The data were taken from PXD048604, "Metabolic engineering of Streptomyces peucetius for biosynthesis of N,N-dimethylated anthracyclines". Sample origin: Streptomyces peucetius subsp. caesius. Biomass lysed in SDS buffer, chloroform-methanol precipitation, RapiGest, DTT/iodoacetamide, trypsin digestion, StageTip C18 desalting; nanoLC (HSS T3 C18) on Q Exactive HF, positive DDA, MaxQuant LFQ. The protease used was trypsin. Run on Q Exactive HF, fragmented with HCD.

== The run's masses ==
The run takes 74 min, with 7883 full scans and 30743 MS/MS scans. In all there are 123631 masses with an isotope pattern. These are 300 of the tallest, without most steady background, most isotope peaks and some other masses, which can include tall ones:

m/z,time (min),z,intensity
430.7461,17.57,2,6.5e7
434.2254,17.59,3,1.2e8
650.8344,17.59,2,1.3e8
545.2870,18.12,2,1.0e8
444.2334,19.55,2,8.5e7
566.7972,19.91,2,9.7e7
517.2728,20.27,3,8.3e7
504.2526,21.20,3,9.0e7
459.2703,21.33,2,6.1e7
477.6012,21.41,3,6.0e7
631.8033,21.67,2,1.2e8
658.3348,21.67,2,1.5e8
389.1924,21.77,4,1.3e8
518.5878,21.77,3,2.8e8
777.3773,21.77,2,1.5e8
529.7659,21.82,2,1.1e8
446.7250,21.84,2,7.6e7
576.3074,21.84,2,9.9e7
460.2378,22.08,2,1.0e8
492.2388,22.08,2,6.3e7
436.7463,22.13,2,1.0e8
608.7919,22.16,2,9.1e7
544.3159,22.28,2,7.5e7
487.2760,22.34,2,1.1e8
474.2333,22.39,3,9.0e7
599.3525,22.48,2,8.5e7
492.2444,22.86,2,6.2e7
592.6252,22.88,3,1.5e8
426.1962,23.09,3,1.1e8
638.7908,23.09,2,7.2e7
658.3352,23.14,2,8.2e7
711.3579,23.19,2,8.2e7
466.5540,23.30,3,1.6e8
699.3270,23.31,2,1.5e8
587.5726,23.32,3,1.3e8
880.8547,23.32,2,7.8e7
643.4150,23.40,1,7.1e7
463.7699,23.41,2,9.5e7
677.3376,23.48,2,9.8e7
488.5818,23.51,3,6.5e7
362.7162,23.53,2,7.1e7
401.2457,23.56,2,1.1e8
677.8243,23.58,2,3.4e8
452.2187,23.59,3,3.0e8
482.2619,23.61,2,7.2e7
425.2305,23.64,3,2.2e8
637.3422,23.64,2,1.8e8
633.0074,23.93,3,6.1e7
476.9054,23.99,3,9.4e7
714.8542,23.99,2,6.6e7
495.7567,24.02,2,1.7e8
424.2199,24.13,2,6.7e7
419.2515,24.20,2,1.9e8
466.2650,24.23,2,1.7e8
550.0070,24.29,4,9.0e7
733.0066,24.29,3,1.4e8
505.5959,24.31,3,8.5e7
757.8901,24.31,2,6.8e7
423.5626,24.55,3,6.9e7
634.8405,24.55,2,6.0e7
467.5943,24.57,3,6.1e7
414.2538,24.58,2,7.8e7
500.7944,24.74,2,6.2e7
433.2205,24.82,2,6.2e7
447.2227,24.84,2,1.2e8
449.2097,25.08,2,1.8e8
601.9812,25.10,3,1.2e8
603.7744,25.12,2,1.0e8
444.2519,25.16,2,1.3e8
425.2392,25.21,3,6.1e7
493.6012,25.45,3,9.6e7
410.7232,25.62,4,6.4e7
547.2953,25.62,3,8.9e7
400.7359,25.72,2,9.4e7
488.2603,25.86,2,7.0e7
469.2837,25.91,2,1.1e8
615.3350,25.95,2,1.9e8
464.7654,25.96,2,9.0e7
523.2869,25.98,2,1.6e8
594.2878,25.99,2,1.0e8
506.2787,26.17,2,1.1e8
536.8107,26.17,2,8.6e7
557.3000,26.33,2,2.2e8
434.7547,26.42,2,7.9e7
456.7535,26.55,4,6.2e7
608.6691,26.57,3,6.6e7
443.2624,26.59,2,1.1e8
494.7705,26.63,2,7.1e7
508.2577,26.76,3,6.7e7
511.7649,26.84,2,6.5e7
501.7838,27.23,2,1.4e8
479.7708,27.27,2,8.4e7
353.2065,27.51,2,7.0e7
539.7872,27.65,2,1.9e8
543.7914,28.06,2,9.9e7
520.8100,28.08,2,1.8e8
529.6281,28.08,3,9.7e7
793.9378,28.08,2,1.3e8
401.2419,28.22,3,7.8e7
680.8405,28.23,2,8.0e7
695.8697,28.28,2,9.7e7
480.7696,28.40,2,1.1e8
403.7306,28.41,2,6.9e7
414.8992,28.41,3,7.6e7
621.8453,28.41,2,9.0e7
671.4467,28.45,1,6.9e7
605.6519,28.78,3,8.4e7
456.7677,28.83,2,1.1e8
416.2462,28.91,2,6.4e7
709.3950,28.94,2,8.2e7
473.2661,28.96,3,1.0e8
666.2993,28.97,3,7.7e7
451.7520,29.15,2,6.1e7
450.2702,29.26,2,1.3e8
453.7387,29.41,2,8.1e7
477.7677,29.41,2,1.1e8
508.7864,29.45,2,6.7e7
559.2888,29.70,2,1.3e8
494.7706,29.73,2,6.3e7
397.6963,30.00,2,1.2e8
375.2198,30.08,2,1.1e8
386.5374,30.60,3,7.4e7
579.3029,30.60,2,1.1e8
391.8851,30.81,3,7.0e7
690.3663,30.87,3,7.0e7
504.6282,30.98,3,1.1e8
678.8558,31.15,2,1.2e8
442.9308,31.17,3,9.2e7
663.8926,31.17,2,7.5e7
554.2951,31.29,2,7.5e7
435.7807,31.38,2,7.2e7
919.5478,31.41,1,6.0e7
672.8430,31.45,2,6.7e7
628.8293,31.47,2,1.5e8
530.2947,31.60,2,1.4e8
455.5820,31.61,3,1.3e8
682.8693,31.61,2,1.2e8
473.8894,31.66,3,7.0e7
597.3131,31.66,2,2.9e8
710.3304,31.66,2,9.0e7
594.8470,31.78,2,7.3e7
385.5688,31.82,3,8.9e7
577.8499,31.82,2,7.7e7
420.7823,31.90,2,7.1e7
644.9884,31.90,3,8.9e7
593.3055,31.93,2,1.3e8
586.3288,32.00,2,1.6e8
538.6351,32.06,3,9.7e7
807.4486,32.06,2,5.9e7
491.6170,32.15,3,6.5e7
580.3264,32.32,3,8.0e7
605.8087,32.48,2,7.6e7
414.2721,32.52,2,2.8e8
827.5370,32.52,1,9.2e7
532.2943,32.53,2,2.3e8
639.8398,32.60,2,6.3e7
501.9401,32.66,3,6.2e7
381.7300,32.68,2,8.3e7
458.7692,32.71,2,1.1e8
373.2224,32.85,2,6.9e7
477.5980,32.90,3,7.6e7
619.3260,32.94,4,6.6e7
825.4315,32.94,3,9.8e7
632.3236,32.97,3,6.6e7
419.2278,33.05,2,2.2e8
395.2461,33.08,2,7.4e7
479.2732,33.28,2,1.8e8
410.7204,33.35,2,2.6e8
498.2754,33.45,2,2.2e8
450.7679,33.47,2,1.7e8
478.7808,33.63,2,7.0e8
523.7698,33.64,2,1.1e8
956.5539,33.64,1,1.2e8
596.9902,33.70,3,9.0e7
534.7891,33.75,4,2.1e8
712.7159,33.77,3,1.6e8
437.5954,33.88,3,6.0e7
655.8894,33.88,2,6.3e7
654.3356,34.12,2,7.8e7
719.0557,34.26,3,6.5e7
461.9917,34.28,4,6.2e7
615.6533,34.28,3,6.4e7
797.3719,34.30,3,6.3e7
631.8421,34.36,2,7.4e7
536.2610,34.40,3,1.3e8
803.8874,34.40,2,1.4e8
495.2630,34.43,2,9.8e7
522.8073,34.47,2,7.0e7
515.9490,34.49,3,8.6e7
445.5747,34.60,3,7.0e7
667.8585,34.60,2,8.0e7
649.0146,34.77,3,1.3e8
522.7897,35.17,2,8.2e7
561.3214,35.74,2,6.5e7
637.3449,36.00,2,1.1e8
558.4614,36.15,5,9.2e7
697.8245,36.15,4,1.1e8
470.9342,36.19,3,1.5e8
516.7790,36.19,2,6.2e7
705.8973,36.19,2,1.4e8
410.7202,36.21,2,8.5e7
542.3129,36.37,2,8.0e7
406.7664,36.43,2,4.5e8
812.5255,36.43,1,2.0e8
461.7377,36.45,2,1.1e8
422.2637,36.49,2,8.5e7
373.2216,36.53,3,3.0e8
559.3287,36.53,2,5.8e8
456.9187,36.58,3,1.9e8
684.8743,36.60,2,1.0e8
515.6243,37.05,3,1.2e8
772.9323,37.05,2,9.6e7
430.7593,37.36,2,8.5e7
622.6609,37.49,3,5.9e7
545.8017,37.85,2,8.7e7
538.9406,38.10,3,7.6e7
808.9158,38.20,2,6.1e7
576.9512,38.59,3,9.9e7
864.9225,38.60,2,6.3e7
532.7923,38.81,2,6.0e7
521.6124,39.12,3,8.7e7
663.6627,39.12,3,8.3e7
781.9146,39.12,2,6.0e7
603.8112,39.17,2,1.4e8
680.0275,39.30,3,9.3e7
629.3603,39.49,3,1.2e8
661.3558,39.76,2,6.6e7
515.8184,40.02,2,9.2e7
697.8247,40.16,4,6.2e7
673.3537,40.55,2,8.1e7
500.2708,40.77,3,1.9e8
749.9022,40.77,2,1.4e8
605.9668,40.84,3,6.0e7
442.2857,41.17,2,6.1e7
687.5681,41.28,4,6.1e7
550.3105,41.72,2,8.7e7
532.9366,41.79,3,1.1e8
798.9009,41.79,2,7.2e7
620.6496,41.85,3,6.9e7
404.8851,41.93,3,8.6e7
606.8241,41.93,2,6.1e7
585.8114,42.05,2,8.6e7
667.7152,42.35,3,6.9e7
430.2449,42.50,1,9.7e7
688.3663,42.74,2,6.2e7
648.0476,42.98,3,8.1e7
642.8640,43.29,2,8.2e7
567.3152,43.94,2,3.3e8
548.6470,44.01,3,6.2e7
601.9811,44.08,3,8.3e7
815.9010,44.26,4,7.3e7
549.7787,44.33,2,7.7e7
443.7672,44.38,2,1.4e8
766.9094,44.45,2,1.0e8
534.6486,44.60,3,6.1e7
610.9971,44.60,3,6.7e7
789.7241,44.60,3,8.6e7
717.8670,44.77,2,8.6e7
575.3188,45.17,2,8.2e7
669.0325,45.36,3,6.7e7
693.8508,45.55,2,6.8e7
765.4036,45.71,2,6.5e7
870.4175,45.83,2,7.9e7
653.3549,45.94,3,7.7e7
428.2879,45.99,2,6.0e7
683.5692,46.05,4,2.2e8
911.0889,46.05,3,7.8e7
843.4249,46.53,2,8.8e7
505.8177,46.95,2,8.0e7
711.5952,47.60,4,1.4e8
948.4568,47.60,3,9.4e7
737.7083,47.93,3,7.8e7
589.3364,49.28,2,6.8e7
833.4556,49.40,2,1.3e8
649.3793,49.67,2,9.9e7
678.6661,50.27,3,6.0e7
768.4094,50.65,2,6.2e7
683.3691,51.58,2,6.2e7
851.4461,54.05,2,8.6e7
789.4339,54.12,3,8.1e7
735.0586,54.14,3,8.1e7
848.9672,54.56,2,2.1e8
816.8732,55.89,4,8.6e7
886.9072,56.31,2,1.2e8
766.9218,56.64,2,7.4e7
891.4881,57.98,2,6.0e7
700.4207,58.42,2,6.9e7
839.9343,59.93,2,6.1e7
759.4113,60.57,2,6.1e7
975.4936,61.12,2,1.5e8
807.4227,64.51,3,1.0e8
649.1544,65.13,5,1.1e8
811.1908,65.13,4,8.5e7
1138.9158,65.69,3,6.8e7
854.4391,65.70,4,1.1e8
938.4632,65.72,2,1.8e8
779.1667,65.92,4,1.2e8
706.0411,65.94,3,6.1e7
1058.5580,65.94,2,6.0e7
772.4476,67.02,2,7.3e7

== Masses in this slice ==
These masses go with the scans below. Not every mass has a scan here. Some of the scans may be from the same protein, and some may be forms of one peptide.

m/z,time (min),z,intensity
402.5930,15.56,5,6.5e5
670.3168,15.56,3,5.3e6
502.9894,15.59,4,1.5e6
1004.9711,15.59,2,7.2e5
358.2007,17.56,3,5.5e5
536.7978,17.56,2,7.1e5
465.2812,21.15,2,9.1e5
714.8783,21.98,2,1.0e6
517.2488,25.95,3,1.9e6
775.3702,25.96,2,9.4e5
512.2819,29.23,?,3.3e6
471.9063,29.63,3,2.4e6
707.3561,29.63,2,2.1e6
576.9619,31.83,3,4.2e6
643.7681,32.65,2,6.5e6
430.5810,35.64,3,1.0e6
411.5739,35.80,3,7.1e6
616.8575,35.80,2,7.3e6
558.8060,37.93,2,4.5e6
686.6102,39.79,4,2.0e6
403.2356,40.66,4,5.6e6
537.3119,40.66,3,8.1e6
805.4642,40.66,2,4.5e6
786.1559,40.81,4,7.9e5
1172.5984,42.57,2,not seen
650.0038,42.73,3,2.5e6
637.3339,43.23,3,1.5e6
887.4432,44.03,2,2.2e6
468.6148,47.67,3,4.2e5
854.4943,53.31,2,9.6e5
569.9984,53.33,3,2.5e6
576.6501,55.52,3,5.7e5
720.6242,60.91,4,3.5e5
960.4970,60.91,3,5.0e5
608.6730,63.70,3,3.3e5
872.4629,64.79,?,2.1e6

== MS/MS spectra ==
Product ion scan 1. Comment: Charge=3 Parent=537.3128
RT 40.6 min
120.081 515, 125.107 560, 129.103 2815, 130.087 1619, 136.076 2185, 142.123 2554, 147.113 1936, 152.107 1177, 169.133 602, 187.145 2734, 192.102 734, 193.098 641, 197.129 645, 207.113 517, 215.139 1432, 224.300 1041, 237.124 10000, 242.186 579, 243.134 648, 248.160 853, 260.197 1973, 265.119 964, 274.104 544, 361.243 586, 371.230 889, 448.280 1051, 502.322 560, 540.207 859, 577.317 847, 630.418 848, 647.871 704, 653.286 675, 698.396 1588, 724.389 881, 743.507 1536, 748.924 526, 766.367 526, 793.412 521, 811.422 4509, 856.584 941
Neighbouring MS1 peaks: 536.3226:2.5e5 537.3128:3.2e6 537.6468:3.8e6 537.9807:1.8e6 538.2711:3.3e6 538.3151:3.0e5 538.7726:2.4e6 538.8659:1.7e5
Interpreted peaks:
* 129.10 = y1-H2O+
* 130.09 = y1-NH3+
* 147.11 = y1+
* 187.15 = a2+
* 197.13 = b2-H2O+
* 215.14 = b2+
* 242.19 = y2-H2O+
* 260.20 = y2+
* 274.10 = int(TGD)
* 371.23 = y3-H2O+
* 502.32 = y4+
* 630.42 = y5+
* 647.87 = y11++
* 698.40 = y12++
* 743.51 = y6+
* 748.92 = y13++
* 856.58 = y7+
Leading candidate: LTTGDEHIIKIELK 99%
Looks chimeric with: TYSFESLTK (2+), giving y2+ 248.16, b2+ 265.12, y3+ 361.24, y4+ 448.28, y5+ 577.32, y6+ 724.39, y7+ 811.42

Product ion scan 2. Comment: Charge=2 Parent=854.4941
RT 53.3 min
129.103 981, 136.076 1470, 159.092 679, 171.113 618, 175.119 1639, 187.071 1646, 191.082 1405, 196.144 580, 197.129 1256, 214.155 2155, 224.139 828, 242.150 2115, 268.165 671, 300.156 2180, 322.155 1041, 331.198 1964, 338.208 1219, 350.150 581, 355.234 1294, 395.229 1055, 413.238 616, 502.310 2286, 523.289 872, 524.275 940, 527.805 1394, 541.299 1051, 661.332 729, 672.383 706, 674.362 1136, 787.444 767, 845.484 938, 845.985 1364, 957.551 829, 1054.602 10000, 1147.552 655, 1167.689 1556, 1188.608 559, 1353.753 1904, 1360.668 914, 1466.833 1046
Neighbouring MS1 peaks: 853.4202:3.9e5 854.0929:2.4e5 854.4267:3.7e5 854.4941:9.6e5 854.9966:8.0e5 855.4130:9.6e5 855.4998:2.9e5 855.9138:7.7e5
Interpreted peaks:
* 171.11 = int(LG)
* 175.12 = y1+
* 187.07 = int(GE)
* 214.16 = a2+
* 224.14 = b2-H2O+
* 242.15 = b2+
* 268.17 = int(LPG)
* 300.16 = int(LGE)
* 338.21 = b3-NH3+
* 355.23 = b3+
* 395.23 = b4-NH3+
* 413.24 = int(LLGE)
* 502.31 = y4+
* 523.29 = b5-H2O+
* 524.28 = b5-NH3+
* 527.81 = y10++
* 541.30 = b5+
* 674.36 = y6+
* 787.44 = y7+
* 845.48 = p-H2O++
* 845.99 = p-NH3++
* 957.55 = y9+
* 1054.60 = y10+
* 1167.69 = y11+
* 1353.75 = y13+
* 1466.83 = y14+
Leading candidate: QLLGELPGLIGDKAQR 99%

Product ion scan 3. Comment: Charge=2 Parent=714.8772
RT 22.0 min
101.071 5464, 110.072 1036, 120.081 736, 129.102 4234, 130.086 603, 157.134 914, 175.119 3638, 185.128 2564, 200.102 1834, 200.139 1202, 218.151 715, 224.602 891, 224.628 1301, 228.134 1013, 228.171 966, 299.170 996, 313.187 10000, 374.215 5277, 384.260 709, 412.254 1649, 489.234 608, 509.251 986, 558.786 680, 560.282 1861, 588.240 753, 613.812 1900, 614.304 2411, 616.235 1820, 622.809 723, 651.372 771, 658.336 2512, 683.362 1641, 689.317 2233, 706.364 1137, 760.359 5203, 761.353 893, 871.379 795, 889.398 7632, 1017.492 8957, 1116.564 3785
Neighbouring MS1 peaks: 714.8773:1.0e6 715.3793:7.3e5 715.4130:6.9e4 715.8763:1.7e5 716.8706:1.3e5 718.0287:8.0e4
Interpreted peaks:
* 101.07 = immonium Q
* 157.13 = a2+
* 175.12 = y1+
* 185.13 = b2+
* 200.10 = int(AQ)
* 200.14 = int(QV-CO)
* 228.13 = int(QV)
* 228.17 = int(VK)
* 299.17 = int(AQV)
* 313.19 = b3+
* 374.22 = y3+
* 384.26 = a4+
* 412.25 = b4+
* 489.23 = y4+
* 509.25 = y9++
* 558.79 = y10++
* 560.28 = y5+
* 613.81 = y11-H2O++
* 614.30 = y11-NH3++
* 622.81 = y11++
* 658.34 = y12++
* 689.32 = y6+
* 706.36 = p-NH3++
* 760.36 = y7+
* 871.38 = y8-H2O+
* 889.40 = y8+
* 1017.49 = y9+
* 1116.56 = y10+
Leading candidate: IAQVKEAEADAQR 99%

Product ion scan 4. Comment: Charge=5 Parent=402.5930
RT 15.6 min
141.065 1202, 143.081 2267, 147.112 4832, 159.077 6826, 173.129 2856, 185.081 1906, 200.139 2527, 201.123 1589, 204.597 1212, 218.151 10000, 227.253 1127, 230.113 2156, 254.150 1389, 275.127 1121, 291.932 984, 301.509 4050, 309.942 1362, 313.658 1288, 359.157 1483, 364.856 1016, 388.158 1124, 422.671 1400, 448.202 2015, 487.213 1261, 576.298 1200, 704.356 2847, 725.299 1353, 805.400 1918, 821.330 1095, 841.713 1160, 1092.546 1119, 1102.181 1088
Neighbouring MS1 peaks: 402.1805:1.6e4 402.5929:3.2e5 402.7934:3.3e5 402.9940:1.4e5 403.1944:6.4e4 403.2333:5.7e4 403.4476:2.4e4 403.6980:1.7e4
Interpreted peaks:
* 141.07 = int(SA-H2O)
* 143.08 = int(AA)
* 147.11 = y1+
* 159.08 = int(SA)
* 173.13 = a2+
* 200.14 = y2-H2O+
* 201.12 = b2+
* 218.15 = y2+
* 230.11 = int(SAA)
* 254.15 = b3-H2O+
* 359.16 = int(KDD)
* 448.20 = y4+
* 576.30 = y5+
* 704.36 = y7+
* 805.40 = y8+
Leading candidate: LSAAADDHHGASATGAKDDAK 90%

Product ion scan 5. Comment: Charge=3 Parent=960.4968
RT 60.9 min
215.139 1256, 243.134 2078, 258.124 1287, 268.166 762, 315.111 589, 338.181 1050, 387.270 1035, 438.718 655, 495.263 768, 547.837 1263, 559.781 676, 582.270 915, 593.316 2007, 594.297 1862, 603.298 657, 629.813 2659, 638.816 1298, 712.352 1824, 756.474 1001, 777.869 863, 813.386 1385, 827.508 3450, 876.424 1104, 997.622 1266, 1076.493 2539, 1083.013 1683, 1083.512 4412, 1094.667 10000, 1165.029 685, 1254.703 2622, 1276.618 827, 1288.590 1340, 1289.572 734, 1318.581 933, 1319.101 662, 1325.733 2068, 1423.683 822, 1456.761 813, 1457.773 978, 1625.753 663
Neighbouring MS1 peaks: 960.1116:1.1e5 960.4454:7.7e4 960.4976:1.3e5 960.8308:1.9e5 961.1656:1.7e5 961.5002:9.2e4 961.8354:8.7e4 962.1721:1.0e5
Interpreted peaks:
* 215.14 = int(IE-CO)
* 243.13 = int(IE)
* 268.17 = int(PGI)
* 315.11 = int(C[Carbamidomethyl]PG)
* 387.27 = y3+
* 438.72 = b8++
* 495.26 = b9++
* 547.84 = y11++
* 559.78 = b10++
* 593.32 = b5+
* 594.30 = b11-H2O++
* 603.30 = b11++
* 629.81 = b12-H2O++
* 638.82 = b12++
* 712.35 = b13++
* 756.47 = y7+
* 777.87 = b14++
* 813.39 = b15++
* 827.51 = y8+
* 876.42 = b8+
* 997.62 = y10+
* 1094.67 = y11+
* 1254.70 = y12+
* 1276.62 = b12+
* 1325.73 = y13+
* 1423.68 = b13+
* 1456.76 = y14+
* 1457.77 = y14+ M+1
* 1625.75 = b15+
Leading candidate: GHRIEPGEIESAFMAC[Carbamidomethyl]PGIAQAAVLVR 99%

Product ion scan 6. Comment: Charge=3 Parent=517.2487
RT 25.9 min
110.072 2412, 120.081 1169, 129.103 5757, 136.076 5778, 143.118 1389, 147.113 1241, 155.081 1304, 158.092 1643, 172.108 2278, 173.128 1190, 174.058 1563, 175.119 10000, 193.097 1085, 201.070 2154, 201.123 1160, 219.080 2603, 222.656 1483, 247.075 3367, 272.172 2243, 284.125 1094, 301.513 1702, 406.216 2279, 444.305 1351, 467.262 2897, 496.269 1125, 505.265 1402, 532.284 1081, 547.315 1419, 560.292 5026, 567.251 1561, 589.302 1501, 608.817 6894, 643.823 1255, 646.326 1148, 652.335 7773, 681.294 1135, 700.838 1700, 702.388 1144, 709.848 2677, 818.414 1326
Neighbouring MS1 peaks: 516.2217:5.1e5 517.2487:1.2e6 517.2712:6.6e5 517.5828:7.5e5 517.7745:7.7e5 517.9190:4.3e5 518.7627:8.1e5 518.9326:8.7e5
Interpreted peaks:
* 155.08 = int(PG)
* 158.09 = y1-NH3+
* 175.12 = y1+
* 219.08 = a2+
* 222.66 = y3++
* 247.08 = b2+
* 284.13 = int(PGE)
* 406.22 = y11+++
* 444.31 = y3+
* 467.26 = y8++
* 560.29 = y10++
* 608.82 = y11++
* 643.82 = y12-NH3++
* 652.34 = y12++
* 700.84 = y13-H2O++
* 709.85 = y13++
Leading candidate: MDSPGESTATELRR 99%

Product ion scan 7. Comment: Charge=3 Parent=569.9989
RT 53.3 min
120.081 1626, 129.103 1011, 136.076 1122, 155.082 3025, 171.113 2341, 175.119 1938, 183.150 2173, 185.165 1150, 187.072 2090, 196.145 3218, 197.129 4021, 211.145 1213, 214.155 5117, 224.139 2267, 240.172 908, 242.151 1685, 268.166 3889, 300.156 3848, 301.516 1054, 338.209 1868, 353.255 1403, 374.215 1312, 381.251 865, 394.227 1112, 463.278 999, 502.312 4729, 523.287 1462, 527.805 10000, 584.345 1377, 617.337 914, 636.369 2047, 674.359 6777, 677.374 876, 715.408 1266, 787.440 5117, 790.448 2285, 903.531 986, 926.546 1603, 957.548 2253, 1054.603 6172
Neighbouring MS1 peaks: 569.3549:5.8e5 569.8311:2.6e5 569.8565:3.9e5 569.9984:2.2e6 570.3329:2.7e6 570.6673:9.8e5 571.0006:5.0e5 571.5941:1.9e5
The same neutral mass as scan 2, at another charge and at about the same time. The peaks in common include scan 2's b2+, y1+, y4+, y6+, y7+, y9+, y10+ and y10++.
Interpreted peaks:
* 155.08 = int(PG)
* 171.11 = int(LG)
* 175.12 = y1+
* 183.15 = int(LP-CO)
* 187.07 = int(GE)
* 211.15 = int(LP)
* 214.16 = a2+
* 224.14 = b2-H2O+
* 242.15 = b2+
* 268.17 = int(LPG)
* 300.16 = int(LGE)
* 338.21 = b3-NH3+
* 374.22 = y3+
* 381.25 = int(LPGL)
* 394.23 = y7++
* 502.31 = y4+
* 523.29 = b5-H2O+
* 527.81 = y10++
* 584.35 = y11++
* 617.34 = y5+
* 636.37 = b6-H2O+
* 674.36 = y6+
* 677.37 = y13++
* 787.44 = y7+
* 903.53 = b9-H2O+
* 957.55 = y9+
* 1054.60 = y10+
Leading candidate: QLLGELPGLIGDKAQR 99%

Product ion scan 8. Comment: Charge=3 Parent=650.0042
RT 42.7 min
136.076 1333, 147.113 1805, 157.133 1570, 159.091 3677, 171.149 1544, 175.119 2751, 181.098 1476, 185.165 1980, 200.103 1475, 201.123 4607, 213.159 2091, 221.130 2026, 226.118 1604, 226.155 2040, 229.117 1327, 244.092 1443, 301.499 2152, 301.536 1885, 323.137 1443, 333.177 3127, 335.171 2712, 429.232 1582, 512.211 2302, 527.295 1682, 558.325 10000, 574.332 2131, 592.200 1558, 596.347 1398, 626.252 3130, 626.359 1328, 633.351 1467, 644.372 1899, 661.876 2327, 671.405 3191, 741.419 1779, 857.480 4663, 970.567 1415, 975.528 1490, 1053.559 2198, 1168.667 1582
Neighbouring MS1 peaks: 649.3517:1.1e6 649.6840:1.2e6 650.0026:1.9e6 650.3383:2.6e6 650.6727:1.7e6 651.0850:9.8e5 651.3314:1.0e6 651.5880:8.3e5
Interpreted peaks:
* 147.11 = y1+
* 159.09 = immonium W
* 226.12 = int(PQ)
* 226.16 = int(PK)
* 244.09 = int(QN[Deamidated])
* 323.14 = b3-NH3+
* 333.18 = y3+
* 512.21 = b5+
* 558.33 = y5+
* 626.25 = b6+
* 661.88 = y12++
* 671.41 = y6+
* 857.48 = y7+
* 970.57 = y8+
* 1168.67 = y10+
Leading candidate: NPQN[Deamidated]GNPGPTLWLPKGEK 55% or N[Deamidated]PQNGNPGPTLWLPKGEK 20% or NPQNGN[Deamidated]PGPTLWLPKGEK 10%
Source protein: cytochrome-c oxidase (coxB, A0ABY6I3Y4)

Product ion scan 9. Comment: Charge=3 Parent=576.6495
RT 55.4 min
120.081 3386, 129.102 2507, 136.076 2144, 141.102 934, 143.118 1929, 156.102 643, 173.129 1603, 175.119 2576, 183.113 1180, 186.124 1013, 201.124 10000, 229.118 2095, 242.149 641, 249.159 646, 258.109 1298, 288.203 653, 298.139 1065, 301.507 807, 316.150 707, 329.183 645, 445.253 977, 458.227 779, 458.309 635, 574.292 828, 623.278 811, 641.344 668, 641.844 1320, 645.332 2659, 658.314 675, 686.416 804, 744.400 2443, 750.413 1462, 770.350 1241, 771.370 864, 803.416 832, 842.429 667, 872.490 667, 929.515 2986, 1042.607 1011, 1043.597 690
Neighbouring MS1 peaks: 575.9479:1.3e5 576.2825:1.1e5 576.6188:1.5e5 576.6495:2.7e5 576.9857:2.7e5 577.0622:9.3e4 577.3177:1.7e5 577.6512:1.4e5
Interpreted peaks:
* 175.12 = y1+
* 186.12 = int(GK)
* 201.12 = a2+
* 229.12 = b2+
* 242.15 = int(LQ)
* 258.11 = int(QE)
* 298.14 = b3-H2O+
* 316.15 = b3+
* 329.18 = int(SLQ)
* 445.25 = y4+
* 458.23 = int(SLQE)
* 574.29 = y5+
* 641.34 = y12-H2O++
* 641.84 = y12-NH3++
* 645.33 = y6+
* 744.40 = y7+
* 750.41 = y14++
* 872.49 = y8+
* 929.52 = y9+
* 1042.61 = y10+
Leading candidate: DLSLQEIGKVAEQAAR 99%

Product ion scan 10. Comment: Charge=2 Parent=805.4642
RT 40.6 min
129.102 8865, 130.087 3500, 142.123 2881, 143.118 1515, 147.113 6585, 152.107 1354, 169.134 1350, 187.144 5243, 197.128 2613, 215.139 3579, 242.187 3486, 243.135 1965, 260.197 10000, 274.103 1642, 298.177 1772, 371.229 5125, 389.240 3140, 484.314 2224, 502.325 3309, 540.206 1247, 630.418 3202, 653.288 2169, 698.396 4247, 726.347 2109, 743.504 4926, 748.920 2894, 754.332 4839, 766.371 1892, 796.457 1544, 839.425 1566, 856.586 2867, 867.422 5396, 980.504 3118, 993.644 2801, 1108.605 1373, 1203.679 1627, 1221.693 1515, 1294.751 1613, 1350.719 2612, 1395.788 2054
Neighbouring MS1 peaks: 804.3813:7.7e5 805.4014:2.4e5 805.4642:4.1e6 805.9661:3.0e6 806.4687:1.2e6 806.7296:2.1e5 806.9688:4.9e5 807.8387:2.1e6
Same neutral mass as scan 1, in a different charge state and at about the same time. The peaks in common include scan 1's y1+, y2+, y4+, y5+, y6+, y7+, y12++ and y13++.
Interpreted peaks:
* 129.10 = y1-H2O+
* 130.09 = y1-NH3+
* 147.11 = y1+
* 187.14 = a2+
* 197.13 = b2-H2O+
* 215.14 = b2+
* 242.19 = y2-H2O+
* 243.14 = int(IE)
* 260.20 = y2+
* 274.10 = int(TGD)
* 298.18 = b3-H2O+
* 371.23 = y3-H2O+
* 389.24 = y3+
* 484.31 = y4-H2O+
* 502.33 = y4+
* 630.42 = y5+
* 698.40 = y12++
* 726.35 = a7+
* 743.50 = y6+
* 748.92 = y13++
* 754.33 = b7+
* 796.46 = p-H2O++
* 839.43 = a8+
* 856.59 = y7+
* 867.42 = b8+
* 980.50 = b9+
* 993.64 = y8+
* 1108.61 = b10+
* 1203.68 = b11-H2O+
* 1221.69 = b11+
* 1350.72 = b12+
* 1395.79 = y12+
Leading candidate: LTTGDEHIIKIELK 99%

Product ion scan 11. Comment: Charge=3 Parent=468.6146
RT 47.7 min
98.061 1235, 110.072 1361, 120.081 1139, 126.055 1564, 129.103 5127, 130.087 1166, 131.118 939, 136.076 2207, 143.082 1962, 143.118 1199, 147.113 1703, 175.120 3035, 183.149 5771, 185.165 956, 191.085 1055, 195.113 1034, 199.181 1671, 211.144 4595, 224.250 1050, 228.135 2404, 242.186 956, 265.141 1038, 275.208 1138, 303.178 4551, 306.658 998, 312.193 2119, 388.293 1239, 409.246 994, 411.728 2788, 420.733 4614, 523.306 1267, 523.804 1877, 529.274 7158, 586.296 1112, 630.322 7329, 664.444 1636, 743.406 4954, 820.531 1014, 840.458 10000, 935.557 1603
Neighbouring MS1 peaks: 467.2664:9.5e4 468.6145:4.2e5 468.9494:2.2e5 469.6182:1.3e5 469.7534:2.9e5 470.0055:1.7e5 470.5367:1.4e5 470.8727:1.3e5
Interpreted peaks:
* 129.10 = y1-H2O+
* 130.09 = y1-NH3+
* 136.08 = immonium Y
* 147.11 = y1+
* 228.14 = b3+
* 275.21 = y2+
* 388.29 = y3+
* 523.31 = y9-H2O++
* 523.80 = y9-NH3++
* 664.44 = y5+
* 820.53 = y7+
* 935.56 = y8+
Leading candidate: GGLIQDGVYILKK 99%

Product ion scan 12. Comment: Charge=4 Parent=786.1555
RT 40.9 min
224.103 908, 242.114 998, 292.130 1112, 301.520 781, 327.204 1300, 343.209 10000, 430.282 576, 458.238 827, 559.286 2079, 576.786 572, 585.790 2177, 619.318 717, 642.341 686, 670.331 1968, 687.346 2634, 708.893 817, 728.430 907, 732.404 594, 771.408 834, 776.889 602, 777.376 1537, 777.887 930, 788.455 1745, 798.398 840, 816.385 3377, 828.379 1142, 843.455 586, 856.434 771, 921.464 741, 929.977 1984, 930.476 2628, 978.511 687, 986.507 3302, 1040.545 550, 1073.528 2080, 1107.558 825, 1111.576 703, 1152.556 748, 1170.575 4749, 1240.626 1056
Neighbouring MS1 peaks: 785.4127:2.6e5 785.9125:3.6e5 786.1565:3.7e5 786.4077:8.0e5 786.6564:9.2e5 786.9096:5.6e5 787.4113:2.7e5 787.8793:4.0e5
Interpreted peaks:
* 224.10 = int(PSG-H2O)
* 242.11 = int(PSG)
* 292.13 = b2+
* 343.21 = y3+
* 458.24 = y4+
* 559.29 = y5+
* 576.79 = y11-H2O++
* 585.79 = y11++
* 642.34 = y12++
* 670.33 = b5+
* 687.35 = y6+
* 816.39 = y7+
* 856.43 = b15++
* 921.46 = b16-NH3++
* 929.98 = b16++
* 930.48 = b16++ M+1
* 986.51 = y9+
* 1040.55 = b8+
* 1073.53 = y10+
* 1111.58 = b9+
* 1152.56 = y11-H2O+
* 1170.58 = y11+
* 1240.63 = b10+
Leading candidate: YQQHLKELAEKGQTGFIPSGIEQTDPAR 99%
Source protein: cytochrome-c oxidase (coxB, A0ABY6I3Y4)

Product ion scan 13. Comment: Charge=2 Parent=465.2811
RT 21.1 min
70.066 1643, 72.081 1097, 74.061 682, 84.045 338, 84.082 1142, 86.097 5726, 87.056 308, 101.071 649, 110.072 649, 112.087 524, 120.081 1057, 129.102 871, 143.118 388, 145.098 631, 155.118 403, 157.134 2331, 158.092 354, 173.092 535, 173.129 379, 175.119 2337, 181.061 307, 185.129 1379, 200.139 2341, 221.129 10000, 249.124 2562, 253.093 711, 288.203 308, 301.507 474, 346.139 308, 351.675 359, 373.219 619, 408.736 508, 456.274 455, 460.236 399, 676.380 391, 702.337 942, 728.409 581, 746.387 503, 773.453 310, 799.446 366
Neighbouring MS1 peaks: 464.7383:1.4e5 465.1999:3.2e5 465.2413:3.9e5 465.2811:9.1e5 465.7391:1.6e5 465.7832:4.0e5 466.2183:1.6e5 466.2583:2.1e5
Interpreted peaks:
* 74.06 = immonium T
* 84.05 = immonium E-H2O
* 86.10 = immonium L/I
* 112.09 = immonium R-NH3
* 157.13 = a2+
* 158.09 = y1-NH3+
* 175.12 = y1+
* 185.13 = b2+
* 373.22 = y6++
* 408.74 = y7++
* 456.27 = p-H2O++
* 728.41 = y6-NH3+
* 799.45 = y7-NH3+
Leading candidate: LATALRER 60%

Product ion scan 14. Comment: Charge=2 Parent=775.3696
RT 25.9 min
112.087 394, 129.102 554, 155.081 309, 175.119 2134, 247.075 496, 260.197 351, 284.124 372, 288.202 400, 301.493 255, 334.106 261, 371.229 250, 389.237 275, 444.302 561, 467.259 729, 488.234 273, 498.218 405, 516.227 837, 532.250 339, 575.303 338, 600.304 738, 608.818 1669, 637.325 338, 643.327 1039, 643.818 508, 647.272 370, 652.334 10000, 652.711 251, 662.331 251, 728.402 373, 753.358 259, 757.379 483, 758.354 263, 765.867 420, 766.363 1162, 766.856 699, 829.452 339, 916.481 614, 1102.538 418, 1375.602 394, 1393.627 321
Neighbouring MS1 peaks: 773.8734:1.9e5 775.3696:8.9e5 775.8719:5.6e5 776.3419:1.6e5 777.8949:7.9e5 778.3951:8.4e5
Same neutral mass as scan 6, at another charge and at about the same time. Recurring here: that scan's b2+, y1+, y3+, y8++, y11++ and y12++.
Interpreted peaks:
* 112.09 = immonium R-NH3
* 155.08 = int(PG)
* 175.12 = y1+
* 247.08 = b2+
* 284.12 = int(PGE)
* 334.11 = b3+
* 444.30 = y3+
* 467.26 = y8++
* 600.30 = y11-NH3++
* 608.82 = y11++
* 643.33 = y12-H2O++
* 643.82 = y12-NH3++
* 652.33 = y12++
* 728.40 = y6-NH3+
* 766.36 = p-H2O++
* 766.86 = p-NH3++
* 829.45 = y7-NH3+
* 916.48 = y8-NH3+
Leading candidate: MDSPGESTATELRR 90%

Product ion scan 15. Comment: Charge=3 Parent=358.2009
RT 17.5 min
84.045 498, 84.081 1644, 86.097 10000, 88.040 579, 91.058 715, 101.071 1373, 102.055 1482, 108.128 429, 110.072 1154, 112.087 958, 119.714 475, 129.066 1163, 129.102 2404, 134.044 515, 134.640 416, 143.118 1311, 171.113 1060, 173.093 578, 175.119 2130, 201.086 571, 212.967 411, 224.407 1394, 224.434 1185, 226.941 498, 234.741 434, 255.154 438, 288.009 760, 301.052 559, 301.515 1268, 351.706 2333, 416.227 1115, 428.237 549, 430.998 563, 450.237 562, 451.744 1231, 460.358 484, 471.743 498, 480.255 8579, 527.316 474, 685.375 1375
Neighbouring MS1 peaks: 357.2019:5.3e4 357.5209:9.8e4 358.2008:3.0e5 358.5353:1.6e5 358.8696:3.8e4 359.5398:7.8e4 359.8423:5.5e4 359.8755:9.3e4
Interpreted peaks:
* 84.05 = immonium E-H2O
* 86.10 = immonium L/I
* 101.07 = int(GA-CO)
* 102.06 = immonium E
* 112.09 = immonium R-NH3
* 129.07 = int(GA)
* 143.12 = a2+
* 171.11 = b2+
* 173.09 = int(AE-CO)
* 175.12 = y1+
* 201.09 = int(AE)
* 351.71 = y6++
* 416.23 = y7++
* 428.24 = y3-NH3+
* 451.74 = y8++
* 471.74 = y9-NH3++
* 480.26 = y9++
* 685.38 = y6-NH3+
Leading candidate: LGAEGTVNRR 95%

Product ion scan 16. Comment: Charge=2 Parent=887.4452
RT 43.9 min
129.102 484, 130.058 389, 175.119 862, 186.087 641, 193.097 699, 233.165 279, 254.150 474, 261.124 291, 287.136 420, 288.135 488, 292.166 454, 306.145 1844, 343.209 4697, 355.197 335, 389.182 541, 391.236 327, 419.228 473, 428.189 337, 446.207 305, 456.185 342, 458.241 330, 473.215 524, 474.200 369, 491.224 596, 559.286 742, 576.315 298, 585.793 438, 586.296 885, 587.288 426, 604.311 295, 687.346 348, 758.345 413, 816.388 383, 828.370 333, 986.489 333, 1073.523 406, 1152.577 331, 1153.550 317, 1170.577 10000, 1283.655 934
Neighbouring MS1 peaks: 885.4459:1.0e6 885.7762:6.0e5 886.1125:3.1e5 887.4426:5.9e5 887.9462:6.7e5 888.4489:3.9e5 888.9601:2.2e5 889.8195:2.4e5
Relative to scan 12, this peptide measures about 1367.72 Da lighter. The peaks in common include that scan's y4+, y5+, y6+, y7+, y9+, y10+, y11+ and y11++.
Interpreted peaks:
* 175.12 = y1+
* 186.09 = b2+
* 287.14 = b3+
* 288.14 = int(TGF-H2O)
* 306.15 = int(TGF)
* 343.21 = y3+
* 355.20 = int(IPSG)
* 419.23 = int(TGFI)
* 458.24 = y4+
* 473.22 = b5-H2O+
* 474.20 = b5-NH3+
* 491.22 = b5+
* 559.29 = y5+
* 576.32 = a6+
* 585.79 = y11++
* 586.30 = b6-H2O+
* 587.29 = b6-NH3+
* 604.31 = b6+
* 687.35 = y6+
* 816.39 = y7+
* 986.49 = y9+
* 1073.52 = y10+
* 1152.58 = y11-H2O+
* 1153.55 = y11-NH3+
* 1170.58 = y11+
* 1283.66 = y12+
Leading candidate: GQTGFIPSGIEQTDPAR 99%
Source protein: cytochrome-c oxidase (coxB, A0ABY6I3Y4)

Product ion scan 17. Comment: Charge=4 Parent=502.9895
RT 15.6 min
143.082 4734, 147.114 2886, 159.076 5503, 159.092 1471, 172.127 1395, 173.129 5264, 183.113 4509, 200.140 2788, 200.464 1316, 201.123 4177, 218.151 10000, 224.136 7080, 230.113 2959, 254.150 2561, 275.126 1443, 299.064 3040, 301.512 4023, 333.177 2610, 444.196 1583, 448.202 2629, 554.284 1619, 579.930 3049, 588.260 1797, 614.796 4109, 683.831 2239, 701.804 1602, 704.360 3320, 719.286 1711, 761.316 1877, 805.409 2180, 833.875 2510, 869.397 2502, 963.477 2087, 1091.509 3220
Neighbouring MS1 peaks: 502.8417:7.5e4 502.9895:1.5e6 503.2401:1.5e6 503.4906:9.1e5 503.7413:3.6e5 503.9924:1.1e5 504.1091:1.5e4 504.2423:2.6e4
The same neutral mass as scan 4, at another charge and at about the same time. The peaks in common include that scan's b2+, y1+, y2+, y4+, y7+ and y8+.
Interpreted peaks:
* 143.08 = int(AA)
* 147.11 = y1+
* 159.08 = int(SA)
* 173.13 = a2+
* 183.11 = b2-H2O+
* 200.14 = y2-H2O+
* 201.12 = b2+
* 218.15 = y2+
* 230.11 = int(SAA)
* 254.15 = b3-H2O+
* 275.13 = int(HH)
* 333.18 = y3+
* 448.20 = y4+
* 579.93 = y18+++
* 614.80 = y13++
* 704.36 = y7+
* 805.41 = y8+
* 833.88 = y17++
* 869.40 = y18++
* 963.48 = y10+
Leading candidate: LSAAADDHHGASATGAKDDAK 99%

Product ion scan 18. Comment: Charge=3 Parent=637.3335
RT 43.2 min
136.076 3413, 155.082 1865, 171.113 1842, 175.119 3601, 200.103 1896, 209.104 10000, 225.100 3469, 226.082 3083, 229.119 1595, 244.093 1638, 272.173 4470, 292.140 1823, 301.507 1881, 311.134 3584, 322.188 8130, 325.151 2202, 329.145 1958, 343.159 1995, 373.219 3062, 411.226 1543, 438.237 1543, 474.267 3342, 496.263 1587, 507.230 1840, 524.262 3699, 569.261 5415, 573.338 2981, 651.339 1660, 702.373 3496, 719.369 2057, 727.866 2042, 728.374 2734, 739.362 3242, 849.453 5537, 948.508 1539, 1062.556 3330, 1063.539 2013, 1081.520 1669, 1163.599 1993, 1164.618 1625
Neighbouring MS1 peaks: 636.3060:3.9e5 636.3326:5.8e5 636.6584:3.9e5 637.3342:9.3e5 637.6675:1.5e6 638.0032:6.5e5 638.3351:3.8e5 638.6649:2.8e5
Interpreted peaks:
* 175.12 = y1+
* 226.08 = b2-H2O+
* 244.09 = b2+
* 292.14 = int(PGH)
* 325.15 = b3-H2O+
* 343.16 = b3+
* 373.22 = y3+
* 438.24 = b4-H2O+
* 474.27 = y4+
* 507.23 = int(PGHTN)
* 573.34 = y5+
* 702.37 = y6+
* 719.37 = y13-NH3++
* 727.87 = y13++
* 728.37 = y13++ M+1
* 849.45 = y7+
* 948.51 = y8+
* 1062.56 = y9+
* 1163.60 = y10+
Leading candidate: QDVIPGHTNVFEVTPTR 99%
Source protein: cytochrome-c oxidase (coxB, A0ABY6I3Y4)

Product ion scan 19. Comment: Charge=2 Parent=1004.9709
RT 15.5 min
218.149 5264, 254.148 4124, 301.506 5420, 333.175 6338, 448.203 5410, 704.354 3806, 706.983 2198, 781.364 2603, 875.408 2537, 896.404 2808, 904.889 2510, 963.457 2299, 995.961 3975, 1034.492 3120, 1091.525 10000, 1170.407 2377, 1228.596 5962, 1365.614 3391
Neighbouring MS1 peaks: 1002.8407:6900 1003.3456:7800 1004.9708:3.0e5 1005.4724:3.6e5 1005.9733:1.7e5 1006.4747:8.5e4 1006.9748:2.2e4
Same neutral mass as scan 4, at another charge and at about the same time. The peaks in common include that scan's y2+, y4+ and y7+.
Interpreted peaks:
* 218.15 = y2+
* 254.15 = b3-H2O+
* 333.18 = y3+
* 448.20 = y4+
* 704.35 = y7+
* 781.36 = b17++
* 896.40 = b19++
* 963.46 = y10+
* 995.96 = p-H2O++
* 1034.49 = y11+
* 1091.53 = y12+
* 1228.60 = y13+
Leading candidate: LSAAADDHHGASATGAKDDAK 90%

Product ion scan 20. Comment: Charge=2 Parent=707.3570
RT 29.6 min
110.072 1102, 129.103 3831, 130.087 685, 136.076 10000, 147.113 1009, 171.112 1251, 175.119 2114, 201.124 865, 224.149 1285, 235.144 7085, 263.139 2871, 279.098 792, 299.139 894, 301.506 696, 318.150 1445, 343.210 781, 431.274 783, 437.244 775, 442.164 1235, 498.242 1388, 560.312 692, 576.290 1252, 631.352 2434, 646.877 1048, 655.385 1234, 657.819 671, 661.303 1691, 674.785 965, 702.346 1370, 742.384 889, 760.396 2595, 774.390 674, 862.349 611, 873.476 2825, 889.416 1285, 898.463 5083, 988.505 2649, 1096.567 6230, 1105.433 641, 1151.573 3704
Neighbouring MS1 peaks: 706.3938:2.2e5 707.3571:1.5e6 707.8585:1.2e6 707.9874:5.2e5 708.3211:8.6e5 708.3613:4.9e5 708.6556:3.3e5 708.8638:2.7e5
Interpreted peaks:
* 171.11 = b2+
* 175.12 = y1+
* 318.15 = b3+
* 343.21 = y3+
* 498.24 = b5-H2O+
* 702.35 = y6+
* 898.46 = y8+
* 1096.57 = y10+
Leading candidate: LGM[Oxidation]PTPVTEEAPR 90%
Source protein: cytochrome-c oxidase (coxB, A0ABY6I3Y4)
Looks chimeric with: VYYDLEAERQK (2+), giving y1+ 147.11, b2+ 263.14, y3+ 431.27, y5+ 631.35, y6+ 760.40, y7+ 873.48, y8+ 988.51, y9+ 1151.57

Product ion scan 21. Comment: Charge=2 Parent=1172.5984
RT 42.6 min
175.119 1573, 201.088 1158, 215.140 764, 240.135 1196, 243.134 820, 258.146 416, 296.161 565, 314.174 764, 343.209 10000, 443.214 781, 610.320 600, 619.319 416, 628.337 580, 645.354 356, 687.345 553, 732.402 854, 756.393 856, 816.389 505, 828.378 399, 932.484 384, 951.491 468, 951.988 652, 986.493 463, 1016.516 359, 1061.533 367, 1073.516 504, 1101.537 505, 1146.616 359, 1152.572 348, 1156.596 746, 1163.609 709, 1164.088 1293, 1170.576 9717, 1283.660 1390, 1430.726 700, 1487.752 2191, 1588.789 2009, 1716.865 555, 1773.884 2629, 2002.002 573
Against scan 16, this peptide measures about 570.31 Da heavier. The peaks in common include scan 16's y1+, y3+, y6+, y7+, y9+, y10+, y11+ and y12+. Shifted by that mass: that scan's b2+ to 756.39 (b7+ here), b5+ to 1061.53 (b10+ here).
Interpreted peaks:
* 175.12 = y1+
* 201.09 = int(AE)
* 215.14 = a2+
* 240.14 = int(EK-H2O)
* 243.13 = b2+
* 258.15 = int(EK)
* 296.16 = b3-H2O+
* 314.17 = b3+
* 343.21 = y3+
* 443.21 = b4+
* 610.32 = b6-H2O+
* 628.34 = b6+
* 687.35 = y6+
* 756.39 = b7+
* 816.39 = y7+
* 951.49 = y18++
* 951.99 = y18++ M+1
* 986.49 = y9+
* 1061.53 = b10+
* 1073.52 = y10+
* 1152.57 = y11-H2O+
* 1156.60 = b11-H2O+
* 1163.61 = p-H2O++
* 1164.09 = p-NH3++
* 1170.58 = y11+
* 1283.66 = y12+
* 1430.73 = y13+
* 1487.75 = y14+
* 1588.79 = y15+
* 1716.87 = y16+
* 1773.88 = y17+
* 2002.00 = b19+
Leading candidate: ELAEKGQTGFIPSGIEQTDPAR 99%
Source protein: cytochrome-c oxidase (coxB, A0ABY6I3Y4)

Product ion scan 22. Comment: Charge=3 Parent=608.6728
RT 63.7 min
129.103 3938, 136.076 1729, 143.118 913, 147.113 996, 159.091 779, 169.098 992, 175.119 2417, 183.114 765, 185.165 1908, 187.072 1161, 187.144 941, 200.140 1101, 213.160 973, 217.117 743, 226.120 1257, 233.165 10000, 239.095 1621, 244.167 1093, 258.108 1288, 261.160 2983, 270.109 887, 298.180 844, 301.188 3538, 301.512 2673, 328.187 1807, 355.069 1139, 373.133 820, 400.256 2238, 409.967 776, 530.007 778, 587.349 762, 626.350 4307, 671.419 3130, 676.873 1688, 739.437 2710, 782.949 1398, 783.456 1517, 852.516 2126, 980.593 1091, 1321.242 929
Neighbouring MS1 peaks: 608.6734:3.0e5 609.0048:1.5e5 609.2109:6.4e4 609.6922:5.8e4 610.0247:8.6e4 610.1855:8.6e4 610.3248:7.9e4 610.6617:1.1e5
Interpreted peaks: -
Leading candidate: none found
Seems to contain ions of: FILVDAADKILPEVGPK (3+), giving y1+ 147.11, y2+ 244.17, b2+ 261.16, y3+ 301.19, y4+ 400.26, y6+ 626.35, y7+ 739.44, y8+ 852.52

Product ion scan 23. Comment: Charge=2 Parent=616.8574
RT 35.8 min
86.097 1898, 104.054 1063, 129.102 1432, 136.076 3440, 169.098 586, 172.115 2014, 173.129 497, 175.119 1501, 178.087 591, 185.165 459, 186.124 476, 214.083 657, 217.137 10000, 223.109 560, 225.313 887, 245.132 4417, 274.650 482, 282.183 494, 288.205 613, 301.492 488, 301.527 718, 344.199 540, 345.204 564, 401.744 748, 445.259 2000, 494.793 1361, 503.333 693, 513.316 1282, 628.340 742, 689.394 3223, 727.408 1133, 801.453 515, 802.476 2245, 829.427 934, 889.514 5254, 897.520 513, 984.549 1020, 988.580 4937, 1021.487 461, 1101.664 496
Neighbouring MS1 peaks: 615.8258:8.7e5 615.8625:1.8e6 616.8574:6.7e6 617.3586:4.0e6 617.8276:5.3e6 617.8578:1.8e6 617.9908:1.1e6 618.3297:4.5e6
Interpreted peaks:
* 86.10 = immonium L/I
* 104.05 = immonium M
* 175.12 = y1+
* 217.14 = a2+
* 245.13 = b2+
* 344.20 = b3+
* 345.20 = y6++
* 401.74 = y7++
* 445.26 = y8++
* 494.79 = y9++
* 503.33 = y4+
* 689.39 = y6+
* 802.48 = y7+
* 889.51 = y8+
* 988.58 = y9+
* 1101.66 = y10+
Leading candidate: MIVSLGEKVTR 99%
Looks chimeric with: YSSGLVDQPLR (2+), giving y2+ 288.21, y4+ 513.32, y5+ 628.34, y6+ 727.41, y8+ 897.52, y9+ 984.55

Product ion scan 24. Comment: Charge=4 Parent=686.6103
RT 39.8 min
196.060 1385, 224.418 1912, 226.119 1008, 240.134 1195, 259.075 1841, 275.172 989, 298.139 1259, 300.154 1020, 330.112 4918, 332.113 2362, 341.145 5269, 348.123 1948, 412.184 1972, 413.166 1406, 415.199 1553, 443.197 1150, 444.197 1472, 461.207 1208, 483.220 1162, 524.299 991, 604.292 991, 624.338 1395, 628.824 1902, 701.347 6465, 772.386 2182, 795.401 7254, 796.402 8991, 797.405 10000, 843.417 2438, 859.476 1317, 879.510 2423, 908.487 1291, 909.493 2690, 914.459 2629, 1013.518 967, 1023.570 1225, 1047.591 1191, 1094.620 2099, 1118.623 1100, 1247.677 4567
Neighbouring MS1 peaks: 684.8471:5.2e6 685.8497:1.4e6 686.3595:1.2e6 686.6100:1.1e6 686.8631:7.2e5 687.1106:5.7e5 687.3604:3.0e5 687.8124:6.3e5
Interpreted peaks:
* 226.12 = int(PGA)
* 240.13 = int(APA)
* 298.14 = int(PEA)
* 341.15 = int(PGAD)
* 412.18 = int(PGADA)
* 413.17 = int(PAED)
* 483.22 = int(PGADAA)
* 524.30 = b11++
* 604.29 = y6+
* 624.34 = b13++
* 701.35 = y7+
* 772.39 = y8+
* 843.42 = y9+
* 879.51 = b9+
* 914.46 = y10+
* 1013.52 = y11+
* 1047.59 = b11+
* 1118.62 = b12+
* 1247.68 = b13+
Leading candidate: LGVGVRPEAPAAEPGADAAVAAAPAEDAAK via the M+1 peak 90%

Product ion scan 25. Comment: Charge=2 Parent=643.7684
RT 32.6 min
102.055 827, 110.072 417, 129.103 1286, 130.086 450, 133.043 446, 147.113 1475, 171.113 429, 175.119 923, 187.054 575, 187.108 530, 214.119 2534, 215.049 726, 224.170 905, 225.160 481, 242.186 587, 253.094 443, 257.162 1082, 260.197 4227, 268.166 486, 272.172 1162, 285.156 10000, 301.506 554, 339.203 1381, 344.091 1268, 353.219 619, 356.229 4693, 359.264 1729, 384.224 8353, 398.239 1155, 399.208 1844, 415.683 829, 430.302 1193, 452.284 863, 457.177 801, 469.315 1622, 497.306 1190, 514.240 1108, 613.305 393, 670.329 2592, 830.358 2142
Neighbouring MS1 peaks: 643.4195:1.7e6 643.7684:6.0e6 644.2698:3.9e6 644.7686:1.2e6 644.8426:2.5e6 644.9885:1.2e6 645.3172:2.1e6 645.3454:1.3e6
Interpreted peaks:
* 102.06 = immonium E
* 110.07 = immonium H
* 133.04 = immonium C(cam)
* 175.12 = y1+
* 187.05 = a2+
* 215.05 = b2+
* 344.09 = b3+
* 399.21 = y3+
* 415.68 = y7++
* 457.18 = b4+
* 514.24 = y4+
* 613.31 = y5+
* 670.33 = y6+
* 830.36 = y7+
Leading candidate: C[Pyro-carbamidomethyl]AELC[Carbamidomethyl]GVDHSR 75%
Source protein: cytochrome-c oxidase (coxB, A0ABY6I3Y4), if the peptide is right

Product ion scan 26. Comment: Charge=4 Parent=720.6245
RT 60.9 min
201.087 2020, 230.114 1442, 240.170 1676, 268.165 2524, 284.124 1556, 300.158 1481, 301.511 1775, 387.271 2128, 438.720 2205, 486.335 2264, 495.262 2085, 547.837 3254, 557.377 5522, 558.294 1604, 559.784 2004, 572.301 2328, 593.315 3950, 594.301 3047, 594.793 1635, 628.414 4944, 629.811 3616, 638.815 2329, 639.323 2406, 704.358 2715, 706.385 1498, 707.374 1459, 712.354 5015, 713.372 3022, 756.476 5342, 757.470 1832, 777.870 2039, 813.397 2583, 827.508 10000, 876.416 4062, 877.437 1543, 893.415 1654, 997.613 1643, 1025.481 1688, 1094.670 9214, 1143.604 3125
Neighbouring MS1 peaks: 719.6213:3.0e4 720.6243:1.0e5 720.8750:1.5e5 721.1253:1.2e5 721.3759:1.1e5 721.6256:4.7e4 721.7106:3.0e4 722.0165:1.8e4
The same neutral mass as scan 5, in a different charge state and at about the same time. Recurring here: scan 5's b14++, b15++, y3+, y7+, y8+, y10+, y11+ and y11++.
Interpreted peaks:
* 268.17 = int(PGI)
* 284.12 = int(EPG)
* 300.16 = int(GEI)
* 387.27 = y3+
* 438.72 = b8++
* 486.34 = y4+
* 495.26 = b9++
* 547.84 = y11++
* 557.38 = y5+
* 559.78 = b10++
* 593.32 = b5+
* 594.30 = b11-H2O++
* 594.79 = b11-NH3++
* 628.41 = y6+
* 629.81 = b12-H2O++
* 638.82 = b12++
* 712.35 = b13++
* 756.48 = y7+
* 777.87 = b14++
* 813.40 = b15++
* 827.51 = y8+
* 893.42 = b16++
* 997.61 = y10+
* 1094.67 = y11+
Leading candidate: GHRIEPGEIESAFMAC[Carbamidomethyl]PGIAQAAVLVR 99%

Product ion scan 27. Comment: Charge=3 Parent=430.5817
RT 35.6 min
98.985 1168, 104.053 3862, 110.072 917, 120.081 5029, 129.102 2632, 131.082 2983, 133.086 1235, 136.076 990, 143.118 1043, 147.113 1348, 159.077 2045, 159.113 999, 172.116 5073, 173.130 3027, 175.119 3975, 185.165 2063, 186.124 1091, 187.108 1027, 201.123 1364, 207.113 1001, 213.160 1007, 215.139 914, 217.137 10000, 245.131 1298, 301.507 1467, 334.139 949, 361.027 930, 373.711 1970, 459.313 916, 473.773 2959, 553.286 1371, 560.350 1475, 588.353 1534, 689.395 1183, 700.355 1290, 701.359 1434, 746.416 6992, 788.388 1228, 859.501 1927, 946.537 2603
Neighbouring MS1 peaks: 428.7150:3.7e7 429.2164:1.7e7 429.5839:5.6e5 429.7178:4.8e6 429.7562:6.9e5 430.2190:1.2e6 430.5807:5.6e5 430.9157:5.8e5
Against scan 23, the neutral mass is about 57.02 Da heavier. Shared peaks include scan 23's b2+ and y1+. Shifted by that mass, divided by the ion's charge: that scan's y4+ to 560.35, y6+ to 746.42, y6++ to 373.71, y7+ to 859.50, y8+ to 946.54.
Interpreted peaks:
* 104.05 = immonium M
* 159.11 = int(VS-CO)
* 173.13 = int(SL-CO)
* 175.12 = y1+
* 185.17 = int(IV-CO)
* 187.11 = int(VS)
* 201.12 = int(SL)
* 213.16 = int(IV)
* 217.14 = a2+
* 245.13 = b2+
* 373.71 = y6++
* 473.77 = y8++
* 560.35 = y4+
* 689.40 = y5+
* 746.42 = y6+
* 859.50 = y7+
* 946.54 = y8+
Leading candidate: MIVSLGEK[Carbamidomethyl]VTR 70%

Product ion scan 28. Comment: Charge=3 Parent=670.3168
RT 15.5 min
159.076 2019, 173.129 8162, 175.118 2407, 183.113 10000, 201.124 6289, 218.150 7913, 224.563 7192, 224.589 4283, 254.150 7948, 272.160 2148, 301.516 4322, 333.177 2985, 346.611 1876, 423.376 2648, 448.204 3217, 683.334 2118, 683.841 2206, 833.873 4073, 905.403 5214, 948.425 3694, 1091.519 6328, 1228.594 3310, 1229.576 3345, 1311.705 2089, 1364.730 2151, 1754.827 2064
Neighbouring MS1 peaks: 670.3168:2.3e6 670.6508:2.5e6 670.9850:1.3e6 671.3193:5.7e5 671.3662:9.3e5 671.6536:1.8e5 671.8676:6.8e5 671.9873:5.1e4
Same neutral mass as scan 4, in a different charge state and at about the same time. Recurring here: that scan's b2+, y2+ and y4+.
Interpreted peaks:
* 159.08 = int(SA)
* 173.13 = a2+
* 183.11 = b2-H2O+
* 201.12 = b2+
* 218.15 = y2+
* 254.15 = b3-H2O+
* 272.16 = b3+
* 333.18 = y3+
* 448.20 = y4+
* 683.33 = y14++
* 683.84 = y14++ M+1
* 833.87 = y17++
* 948.43 = y20++
* 1228.59 = y13+
Leading candidate: LSAAADDHHGASATGAKDDAK 99%

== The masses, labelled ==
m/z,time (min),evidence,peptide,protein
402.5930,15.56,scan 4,LSAAADDHHGASATGAKDDAK,-
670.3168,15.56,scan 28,LSAAADDHHGASATGAKDDAK,-
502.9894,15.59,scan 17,LSAAADDHHGASATGAKDDAK,-
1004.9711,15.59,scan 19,LSAAADDHHGASATGAKDDAK,-
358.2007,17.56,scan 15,LGAEGTVNRR,-
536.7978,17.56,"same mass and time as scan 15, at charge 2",LGAEGTVNRR,-
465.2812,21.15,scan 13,LATALRER (uncertain),-
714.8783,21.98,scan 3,IAQVKEAEADAQR,-
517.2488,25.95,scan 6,MDSPGESTATELRR,-
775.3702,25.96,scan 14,MDSPGESTATELRR,-
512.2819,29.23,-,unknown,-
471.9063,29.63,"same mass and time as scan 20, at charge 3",LGM[Oxidation]PTPVTEEAPR,coxB
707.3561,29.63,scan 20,LGM[Oxidation]PTPVTEEAPR,coxB
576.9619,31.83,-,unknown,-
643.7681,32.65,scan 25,C[Pyro-carbamidomethyl]AELC[Carbamidomethyl]GVDHSR (uncertain),"coxB, if the peptide is right"
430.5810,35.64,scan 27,MIVSLGEK[Carbamidomethyl]VTR (uncertain),-
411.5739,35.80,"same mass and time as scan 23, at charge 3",MIVSLGEKVTR,-
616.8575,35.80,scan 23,MIVSLGEKVTR,-
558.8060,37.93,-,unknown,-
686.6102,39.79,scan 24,LGVGVRPEAPAAEPGADAAVAAAPAEDAAK via the M+1 peak,-
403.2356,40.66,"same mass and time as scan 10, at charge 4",LTTGDEHIIKIELK,-
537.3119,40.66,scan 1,LTTGDEHIIKIELK,-
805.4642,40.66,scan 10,LTTGDEHIIKIELK,-
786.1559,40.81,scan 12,YQQHLKELAEKGQTGFIPSGIEQTDPAR,coxB
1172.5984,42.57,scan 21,ELAEKGQTGFIPSGIEQTDPAR,coxB
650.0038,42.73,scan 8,NPQN[Deamidated]GNPGPTLWLPKGEK (uncertain),coxB
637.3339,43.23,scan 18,QDVIPGHTNVFEVTPTR,coxB
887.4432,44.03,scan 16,GQTGFIPSGIEQTDPAR,coxB
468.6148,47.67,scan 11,GGLIQDGVYILKK,-
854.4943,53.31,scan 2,QLLGELPGLIGDKAQR,-
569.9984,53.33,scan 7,QLLGELPGLIGDKAQR,-
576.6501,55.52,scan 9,DLSLQEIGKVAEQAAR,-
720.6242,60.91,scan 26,GHRIEPGEIESAFMAC[Carbamidomethyl]PGIAQAAVLVR,-
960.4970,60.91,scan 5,GHRIEPGEIESAFMAC[Carbamidomethyl]PGIAQAAVLVR,-
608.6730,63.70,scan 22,unknown,-
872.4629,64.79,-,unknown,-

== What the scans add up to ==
- Scans 8, 12, 16, 18, 20 and 21: 6 peptides of cytochrome-c oxidase (coxB, A0ABY6I3Y4). These scans cover residues 36-48, 194-211, 234-250 and 281-308 of its 315 residues. Scan 25 may belong here too.